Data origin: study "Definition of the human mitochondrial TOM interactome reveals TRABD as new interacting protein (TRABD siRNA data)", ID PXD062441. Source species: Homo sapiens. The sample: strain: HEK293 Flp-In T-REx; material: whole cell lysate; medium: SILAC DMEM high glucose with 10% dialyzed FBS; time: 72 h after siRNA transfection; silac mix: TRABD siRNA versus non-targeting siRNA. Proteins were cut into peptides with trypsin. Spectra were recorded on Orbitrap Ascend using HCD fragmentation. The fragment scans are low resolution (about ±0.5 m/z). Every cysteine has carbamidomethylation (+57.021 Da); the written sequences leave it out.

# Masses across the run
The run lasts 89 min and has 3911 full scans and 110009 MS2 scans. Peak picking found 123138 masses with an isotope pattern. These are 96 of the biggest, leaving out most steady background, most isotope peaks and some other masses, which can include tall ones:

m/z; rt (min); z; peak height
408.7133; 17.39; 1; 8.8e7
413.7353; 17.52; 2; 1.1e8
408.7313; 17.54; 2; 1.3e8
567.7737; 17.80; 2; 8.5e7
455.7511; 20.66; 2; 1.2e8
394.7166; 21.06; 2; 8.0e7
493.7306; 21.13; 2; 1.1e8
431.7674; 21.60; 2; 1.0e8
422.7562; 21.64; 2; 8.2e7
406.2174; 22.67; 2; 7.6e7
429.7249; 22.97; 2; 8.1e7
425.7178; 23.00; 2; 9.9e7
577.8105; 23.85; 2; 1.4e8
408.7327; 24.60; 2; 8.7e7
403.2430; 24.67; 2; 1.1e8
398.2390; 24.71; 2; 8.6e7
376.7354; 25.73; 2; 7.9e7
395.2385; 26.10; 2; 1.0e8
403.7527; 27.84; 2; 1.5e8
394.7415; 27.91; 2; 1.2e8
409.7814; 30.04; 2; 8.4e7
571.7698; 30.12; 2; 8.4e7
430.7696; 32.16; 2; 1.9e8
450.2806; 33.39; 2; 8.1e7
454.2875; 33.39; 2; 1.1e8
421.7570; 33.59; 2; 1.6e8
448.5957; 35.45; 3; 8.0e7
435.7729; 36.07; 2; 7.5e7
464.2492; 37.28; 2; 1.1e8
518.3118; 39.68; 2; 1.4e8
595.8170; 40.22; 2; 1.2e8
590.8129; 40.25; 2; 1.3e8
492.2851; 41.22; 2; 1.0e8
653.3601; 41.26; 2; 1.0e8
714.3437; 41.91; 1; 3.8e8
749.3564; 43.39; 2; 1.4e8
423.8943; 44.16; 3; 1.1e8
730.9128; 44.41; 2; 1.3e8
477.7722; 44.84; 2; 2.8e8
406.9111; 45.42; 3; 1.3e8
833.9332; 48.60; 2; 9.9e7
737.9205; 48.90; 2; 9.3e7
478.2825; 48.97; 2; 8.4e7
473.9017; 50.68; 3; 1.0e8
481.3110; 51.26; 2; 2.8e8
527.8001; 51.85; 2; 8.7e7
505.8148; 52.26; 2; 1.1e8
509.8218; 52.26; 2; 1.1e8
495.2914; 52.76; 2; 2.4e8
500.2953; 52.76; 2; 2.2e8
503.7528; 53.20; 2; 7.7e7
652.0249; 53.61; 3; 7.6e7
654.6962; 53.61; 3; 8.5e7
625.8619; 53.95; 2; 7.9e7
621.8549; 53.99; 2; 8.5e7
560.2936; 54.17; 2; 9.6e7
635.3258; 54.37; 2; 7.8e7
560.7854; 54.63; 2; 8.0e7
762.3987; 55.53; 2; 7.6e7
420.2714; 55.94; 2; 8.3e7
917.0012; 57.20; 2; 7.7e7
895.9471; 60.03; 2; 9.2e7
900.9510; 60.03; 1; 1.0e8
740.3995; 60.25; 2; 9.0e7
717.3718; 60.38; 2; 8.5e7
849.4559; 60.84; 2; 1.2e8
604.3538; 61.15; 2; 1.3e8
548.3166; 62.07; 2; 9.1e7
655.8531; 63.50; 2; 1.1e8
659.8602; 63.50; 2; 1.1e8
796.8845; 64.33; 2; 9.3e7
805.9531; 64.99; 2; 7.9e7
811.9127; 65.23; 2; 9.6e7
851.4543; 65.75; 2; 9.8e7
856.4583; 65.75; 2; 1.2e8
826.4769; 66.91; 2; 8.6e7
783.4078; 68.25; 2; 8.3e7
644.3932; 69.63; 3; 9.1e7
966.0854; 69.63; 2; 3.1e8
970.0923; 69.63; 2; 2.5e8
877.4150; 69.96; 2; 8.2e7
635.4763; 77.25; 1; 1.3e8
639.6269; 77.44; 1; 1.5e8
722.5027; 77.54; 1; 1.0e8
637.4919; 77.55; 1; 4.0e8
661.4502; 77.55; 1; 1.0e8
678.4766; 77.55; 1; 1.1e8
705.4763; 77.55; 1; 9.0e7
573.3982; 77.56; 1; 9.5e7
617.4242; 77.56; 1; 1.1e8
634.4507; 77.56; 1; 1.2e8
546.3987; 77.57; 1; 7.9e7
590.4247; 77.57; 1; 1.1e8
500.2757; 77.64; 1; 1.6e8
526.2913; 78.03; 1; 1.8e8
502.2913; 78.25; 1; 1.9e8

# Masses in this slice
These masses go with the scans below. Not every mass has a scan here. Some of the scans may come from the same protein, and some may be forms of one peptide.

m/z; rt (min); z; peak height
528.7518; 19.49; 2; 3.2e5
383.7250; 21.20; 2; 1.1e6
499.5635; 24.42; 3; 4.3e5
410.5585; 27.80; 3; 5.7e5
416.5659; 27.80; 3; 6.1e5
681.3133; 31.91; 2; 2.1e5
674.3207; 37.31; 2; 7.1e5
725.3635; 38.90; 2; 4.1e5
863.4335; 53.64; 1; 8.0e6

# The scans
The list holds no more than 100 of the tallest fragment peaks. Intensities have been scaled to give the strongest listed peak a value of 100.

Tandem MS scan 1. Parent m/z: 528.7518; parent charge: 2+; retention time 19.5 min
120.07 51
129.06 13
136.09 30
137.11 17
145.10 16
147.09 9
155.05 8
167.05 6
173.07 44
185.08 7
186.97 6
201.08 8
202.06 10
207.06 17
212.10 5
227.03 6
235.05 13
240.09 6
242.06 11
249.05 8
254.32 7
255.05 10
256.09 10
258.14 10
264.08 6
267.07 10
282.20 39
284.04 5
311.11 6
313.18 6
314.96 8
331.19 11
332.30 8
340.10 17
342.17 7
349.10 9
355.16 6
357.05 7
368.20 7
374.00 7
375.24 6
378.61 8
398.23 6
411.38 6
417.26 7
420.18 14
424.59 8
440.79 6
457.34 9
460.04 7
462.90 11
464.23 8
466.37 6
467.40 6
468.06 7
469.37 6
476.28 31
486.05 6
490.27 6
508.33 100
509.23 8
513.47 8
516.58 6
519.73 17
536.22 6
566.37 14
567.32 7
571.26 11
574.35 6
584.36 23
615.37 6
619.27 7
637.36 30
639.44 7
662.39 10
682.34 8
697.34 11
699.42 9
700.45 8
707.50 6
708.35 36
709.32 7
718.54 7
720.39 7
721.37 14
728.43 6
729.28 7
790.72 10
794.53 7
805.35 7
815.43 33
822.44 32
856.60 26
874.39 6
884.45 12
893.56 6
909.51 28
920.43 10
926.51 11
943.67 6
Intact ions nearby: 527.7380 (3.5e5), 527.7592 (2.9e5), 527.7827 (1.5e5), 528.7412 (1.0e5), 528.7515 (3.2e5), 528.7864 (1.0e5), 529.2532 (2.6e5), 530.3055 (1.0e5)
Best candidate: FSNAEPEPR(+10.01) [very high]
Fragment assignments:
185.08,y1
207.06,a2
235.05,b2
282.20,y2
331.19,b3-18
349.10,b3
411.38,y3
420.18,b4
490.27,y4-18
508.33,y4
509.23,y4 13C
519.73,p-18^2
619.27,y5-18
637.36,y5
708.35,y6
709.32,y6 13C
805.35,y7-17
822.44,y7
909.51,y8

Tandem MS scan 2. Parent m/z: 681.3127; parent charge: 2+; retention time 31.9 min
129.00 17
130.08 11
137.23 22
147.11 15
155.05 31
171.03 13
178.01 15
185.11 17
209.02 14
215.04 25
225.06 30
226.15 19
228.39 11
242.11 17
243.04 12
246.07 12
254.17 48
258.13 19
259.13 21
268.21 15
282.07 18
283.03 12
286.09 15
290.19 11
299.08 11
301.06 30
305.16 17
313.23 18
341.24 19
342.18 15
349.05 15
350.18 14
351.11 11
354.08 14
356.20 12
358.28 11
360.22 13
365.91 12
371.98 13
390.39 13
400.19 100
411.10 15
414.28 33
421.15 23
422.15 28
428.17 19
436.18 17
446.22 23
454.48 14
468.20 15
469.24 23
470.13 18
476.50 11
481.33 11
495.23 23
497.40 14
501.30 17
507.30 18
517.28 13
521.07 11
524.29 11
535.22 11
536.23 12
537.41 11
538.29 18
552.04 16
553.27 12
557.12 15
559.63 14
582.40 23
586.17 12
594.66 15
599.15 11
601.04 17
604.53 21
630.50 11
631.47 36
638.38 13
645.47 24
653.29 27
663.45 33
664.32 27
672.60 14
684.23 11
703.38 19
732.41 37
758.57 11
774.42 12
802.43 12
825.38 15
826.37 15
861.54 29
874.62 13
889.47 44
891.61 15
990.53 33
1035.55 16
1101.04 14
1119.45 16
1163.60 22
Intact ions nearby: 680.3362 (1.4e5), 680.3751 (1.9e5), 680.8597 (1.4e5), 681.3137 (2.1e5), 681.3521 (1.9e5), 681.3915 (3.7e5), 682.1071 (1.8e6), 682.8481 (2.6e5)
Best candidate: ELEEETNAFNR(+10.01) [very high]
Fragment assignments:
185.11,y1
225.06,b2-18
299.08,y2
354.08,b3-18
446.22,y3
501.30,b4
517.28,y4
631.47,y5
672.60,p-18^2
732.41,y6
861.54,y7
990.53,y8
1119.45,y9

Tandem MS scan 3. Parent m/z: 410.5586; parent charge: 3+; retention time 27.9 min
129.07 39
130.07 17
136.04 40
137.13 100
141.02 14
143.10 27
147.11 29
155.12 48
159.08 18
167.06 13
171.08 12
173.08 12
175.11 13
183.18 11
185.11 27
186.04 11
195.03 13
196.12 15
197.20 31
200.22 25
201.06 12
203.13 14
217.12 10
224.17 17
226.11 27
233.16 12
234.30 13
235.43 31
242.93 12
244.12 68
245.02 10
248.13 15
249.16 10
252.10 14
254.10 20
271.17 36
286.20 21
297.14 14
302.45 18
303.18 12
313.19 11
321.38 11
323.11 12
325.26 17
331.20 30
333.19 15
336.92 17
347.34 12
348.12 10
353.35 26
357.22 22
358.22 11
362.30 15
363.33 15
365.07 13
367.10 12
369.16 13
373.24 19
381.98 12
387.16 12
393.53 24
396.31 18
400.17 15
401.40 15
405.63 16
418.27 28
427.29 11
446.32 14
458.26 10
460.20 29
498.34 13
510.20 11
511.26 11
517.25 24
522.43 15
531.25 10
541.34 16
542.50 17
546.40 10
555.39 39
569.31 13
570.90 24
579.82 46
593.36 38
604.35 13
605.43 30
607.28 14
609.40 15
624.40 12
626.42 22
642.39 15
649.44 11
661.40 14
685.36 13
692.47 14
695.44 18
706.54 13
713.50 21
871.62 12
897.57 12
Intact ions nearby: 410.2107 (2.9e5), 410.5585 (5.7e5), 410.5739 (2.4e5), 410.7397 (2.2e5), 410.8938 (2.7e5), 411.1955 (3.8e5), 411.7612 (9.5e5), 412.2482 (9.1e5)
Best candidate: APRPFGSVSSPK [very high]
Fragment assignments:
129.07,y1-18
147.11,y1
226.11,y2-18
244.12,y2
313.19,y3-18
325.26,b3
331.20,y3
357.22,b7^2
400.17,y4-18
418.27,y4
517.25,y5
531.25,y10^2
542.50,b11^2
569.31,b5
579.82,y11^2
604.35,y6
626.42,b6
661.40,y7

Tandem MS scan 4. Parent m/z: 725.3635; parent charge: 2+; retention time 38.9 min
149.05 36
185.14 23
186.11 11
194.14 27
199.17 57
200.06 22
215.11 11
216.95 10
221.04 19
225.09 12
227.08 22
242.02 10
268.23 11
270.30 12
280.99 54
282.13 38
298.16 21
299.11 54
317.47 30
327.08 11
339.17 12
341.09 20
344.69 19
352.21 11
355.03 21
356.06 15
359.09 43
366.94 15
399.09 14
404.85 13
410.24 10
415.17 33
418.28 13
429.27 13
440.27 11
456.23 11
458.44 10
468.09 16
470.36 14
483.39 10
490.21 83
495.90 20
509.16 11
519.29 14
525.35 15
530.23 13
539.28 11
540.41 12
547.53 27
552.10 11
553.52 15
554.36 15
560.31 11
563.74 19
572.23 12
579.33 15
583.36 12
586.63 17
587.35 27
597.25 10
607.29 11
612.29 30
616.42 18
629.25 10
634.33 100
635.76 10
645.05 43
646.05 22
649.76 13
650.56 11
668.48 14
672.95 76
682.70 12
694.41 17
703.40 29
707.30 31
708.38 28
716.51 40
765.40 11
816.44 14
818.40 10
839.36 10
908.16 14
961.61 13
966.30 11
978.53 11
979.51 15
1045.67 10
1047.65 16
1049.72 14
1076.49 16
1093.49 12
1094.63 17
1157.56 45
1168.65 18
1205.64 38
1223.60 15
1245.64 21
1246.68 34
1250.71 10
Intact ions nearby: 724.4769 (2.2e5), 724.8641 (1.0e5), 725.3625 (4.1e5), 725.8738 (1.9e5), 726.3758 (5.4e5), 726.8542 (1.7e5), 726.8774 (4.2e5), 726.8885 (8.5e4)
Best candidate: LIEDTEDWR(+10.01)PR(+10.01) [very high]
Fragment assignments:
185.14,y1
199.17,a2
227.08,b2
490.21,y7^2
572.23,b5
612.29,y9^2
616.42,y4-18
634.33,y4
716.51,p-18^2
816.44,b7
979.51,y7
1094.63,y8
1168.65,b9
1223.60,y9

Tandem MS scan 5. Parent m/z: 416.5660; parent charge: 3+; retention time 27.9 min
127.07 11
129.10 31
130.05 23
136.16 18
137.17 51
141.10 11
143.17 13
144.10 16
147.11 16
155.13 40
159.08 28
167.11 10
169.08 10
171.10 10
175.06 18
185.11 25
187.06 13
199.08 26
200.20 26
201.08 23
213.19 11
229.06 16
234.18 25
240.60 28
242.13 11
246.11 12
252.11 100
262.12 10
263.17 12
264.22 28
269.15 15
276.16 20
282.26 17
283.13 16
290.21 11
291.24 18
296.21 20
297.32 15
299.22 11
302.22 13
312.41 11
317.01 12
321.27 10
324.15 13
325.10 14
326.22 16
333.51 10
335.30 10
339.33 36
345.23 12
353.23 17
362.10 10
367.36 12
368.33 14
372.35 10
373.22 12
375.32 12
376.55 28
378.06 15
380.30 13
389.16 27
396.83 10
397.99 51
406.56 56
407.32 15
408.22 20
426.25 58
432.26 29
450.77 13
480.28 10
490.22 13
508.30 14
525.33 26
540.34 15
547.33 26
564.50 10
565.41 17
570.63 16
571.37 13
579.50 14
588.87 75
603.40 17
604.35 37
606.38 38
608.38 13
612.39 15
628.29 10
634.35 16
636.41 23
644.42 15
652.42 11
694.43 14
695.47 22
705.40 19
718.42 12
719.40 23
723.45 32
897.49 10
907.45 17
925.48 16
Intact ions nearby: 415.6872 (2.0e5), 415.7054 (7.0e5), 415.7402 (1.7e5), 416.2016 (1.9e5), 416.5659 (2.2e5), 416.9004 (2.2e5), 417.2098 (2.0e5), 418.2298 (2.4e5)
Best candidate: APR(+10.01)PFGSVSSPK(+8.01) [very high]
Fragment assignments:
137.17,y1-18
141.10,a2
155.13,y1
169.08,b2
234.18,y2-18
252.11,y2
290.21,b5^2
335.30,y7^2 or b3
339.33,y3
426.25,y4
432.26,b4
508.30,y5-17
525.33,y5
540.34,y10^2
547.33,b11^2
588.87,y11^2
612.39,y6
636.41,b6
723.45,b7

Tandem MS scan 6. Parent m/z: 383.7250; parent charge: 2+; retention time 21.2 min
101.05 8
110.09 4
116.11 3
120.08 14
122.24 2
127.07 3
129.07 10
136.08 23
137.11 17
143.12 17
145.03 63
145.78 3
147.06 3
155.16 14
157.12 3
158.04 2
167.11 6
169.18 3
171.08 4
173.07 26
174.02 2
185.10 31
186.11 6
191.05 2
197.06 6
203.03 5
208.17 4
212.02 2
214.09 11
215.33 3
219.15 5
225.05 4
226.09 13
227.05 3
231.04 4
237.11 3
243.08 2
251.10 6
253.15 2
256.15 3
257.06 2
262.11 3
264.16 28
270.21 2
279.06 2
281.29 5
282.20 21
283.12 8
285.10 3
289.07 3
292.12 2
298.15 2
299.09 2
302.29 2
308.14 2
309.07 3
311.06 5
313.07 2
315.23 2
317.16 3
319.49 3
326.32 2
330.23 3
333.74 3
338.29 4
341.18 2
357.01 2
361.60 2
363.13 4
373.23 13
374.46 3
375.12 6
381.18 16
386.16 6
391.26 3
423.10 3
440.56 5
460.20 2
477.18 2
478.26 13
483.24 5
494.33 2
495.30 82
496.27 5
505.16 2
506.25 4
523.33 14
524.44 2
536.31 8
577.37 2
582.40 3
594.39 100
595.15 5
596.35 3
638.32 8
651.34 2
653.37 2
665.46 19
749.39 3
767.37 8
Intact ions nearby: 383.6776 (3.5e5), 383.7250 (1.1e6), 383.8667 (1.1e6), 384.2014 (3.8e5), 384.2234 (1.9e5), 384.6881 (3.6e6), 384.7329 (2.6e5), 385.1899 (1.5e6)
Best candidate: TAVNVPR(+10.01) [very high]
Fragment assignments:
145.03,a2
155.16,b2-18
167.11,y1-18
173.07,b2
185.10,y1
264.16,y2-18
282.20,y2
381.18,y3
386.16,b4
478.26,y4-17
495.30,y4
496.27,y4 13C
577.37,y5-17
582.40,b6
594.39,y5
665.46,y6

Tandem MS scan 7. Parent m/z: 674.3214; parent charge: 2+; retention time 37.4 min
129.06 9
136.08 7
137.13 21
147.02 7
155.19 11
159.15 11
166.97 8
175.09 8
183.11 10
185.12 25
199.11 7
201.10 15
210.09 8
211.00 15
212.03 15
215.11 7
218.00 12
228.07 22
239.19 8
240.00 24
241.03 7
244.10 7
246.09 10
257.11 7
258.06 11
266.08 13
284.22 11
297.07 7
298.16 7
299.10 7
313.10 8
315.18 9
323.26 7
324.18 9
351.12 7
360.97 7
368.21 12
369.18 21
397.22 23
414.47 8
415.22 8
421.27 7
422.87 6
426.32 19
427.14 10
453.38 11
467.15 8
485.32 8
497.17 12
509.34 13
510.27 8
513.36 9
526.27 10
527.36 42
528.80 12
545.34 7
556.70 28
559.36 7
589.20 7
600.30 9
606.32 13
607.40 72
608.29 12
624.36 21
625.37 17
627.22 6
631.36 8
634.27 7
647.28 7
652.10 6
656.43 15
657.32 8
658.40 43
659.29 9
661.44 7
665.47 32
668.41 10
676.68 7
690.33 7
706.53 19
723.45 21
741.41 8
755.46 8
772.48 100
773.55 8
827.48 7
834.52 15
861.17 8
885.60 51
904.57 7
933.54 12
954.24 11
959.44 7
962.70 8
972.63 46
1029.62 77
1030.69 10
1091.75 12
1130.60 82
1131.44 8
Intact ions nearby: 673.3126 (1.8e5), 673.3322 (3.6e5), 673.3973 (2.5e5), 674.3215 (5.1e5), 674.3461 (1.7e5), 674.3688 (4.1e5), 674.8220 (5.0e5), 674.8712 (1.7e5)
Best candidate: GCTGSLNMTLQR(+10.01) [very high]
Fragment assignments:
185.12,y1
218.00,b2
313.10,y2
426.32,y3
509.34,y4-18
527.36,y4
658.40,y5
659.29,y5 13C
665.47,p-18^2
690.33,b7
755.46,y6-17
772.48,y6
773.55,y6 13C
885.60,y7
972.63,y8
1029.62,y9
1030.69,y9 13C
1130.60,y10
1131.44,y10 13C

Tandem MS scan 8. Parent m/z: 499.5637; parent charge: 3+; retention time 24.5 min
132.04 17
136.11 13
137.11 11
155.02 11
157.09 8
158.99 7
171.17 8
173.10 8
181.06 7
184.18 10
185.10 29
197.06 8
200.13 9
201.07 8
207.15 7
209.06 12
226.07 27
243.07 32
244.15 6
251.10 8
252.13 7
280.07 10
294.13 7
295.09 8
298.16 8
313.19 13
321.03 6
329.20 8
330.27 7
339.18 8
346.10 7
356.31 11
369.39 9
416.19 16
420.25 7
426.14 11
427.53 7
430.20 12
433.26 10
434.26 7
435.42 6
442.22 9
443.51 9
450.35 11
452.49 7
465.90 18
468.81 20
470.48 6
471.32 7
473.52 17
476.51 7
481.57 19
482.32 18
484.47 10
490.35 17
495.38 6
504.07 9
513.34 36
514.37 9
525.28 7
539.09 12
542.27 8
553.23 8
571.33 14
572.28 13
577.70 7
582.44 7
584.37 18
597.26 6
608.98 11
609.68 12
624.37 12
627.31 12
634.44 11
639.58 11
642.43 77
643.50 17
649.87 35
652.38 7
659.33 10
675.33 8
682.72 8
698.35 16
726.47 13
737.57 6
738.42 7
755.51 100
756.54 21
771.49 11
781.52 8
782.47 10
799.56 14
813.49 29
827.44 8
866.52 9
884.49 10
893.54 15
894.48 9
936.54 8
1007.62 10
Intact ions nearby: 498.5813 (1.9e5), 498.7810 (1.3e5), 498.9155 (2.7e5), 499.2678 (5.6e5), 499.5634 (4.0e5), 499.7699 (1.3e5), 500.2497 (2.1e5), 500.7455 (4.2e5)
Best candidate: TPMCAHCNQVIR(+10.01) [high]
Fragment assignments:
171.17,a2
185.10,y1
298.16,y2
468.81,y7^2
490.35,b4
525.28,y4
584.37,y9^2
639.58,y5
649.87,y10^2
698.35,b6 or y11^2
799.56,y6
936.54,y7
1007.62,y8

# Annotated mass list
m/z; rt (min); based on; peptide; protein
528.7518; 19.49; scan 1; FSNAEPEPR(+10.01); SEPTIN8
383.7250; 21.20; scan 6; TAVNVPR(+10.01); PDLIM5
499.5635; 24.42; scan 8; TPMCAHCNQVIR(+10.01); PDLIM5
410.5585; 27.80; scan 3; APRPFGSVSSPK; PDLIM5
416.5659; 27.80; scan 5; APR(+10.01)PFGSVSSPK(+8.01); PDLIM5
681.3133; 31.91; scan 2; ELEEETNAFNR(+10.01); SEPTIN8
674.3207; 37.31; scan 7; GCTGSLNMTLQR(+10.01); PDLIM5
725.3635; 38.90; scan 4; LIEDTEDWR(+10.01)PR(+10.01); PDLIM5
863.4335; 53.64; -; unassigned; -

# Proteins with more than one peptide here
- Scans 1 and 2: 2 peptides of Septin-8 (SEPTIN8, Q92599). These scans cover residues 9-17 and 390-400 of its 483 residues.
- Scans 3, 4, 5, 6, 7 and 8: 5 peptides of PDZ and LIM domain protein 5 (PDLIM5, Q96HC4). These scans cover residues 72-83, 128-139, 199-205, 264-274 and 417-428 of its 596 residues.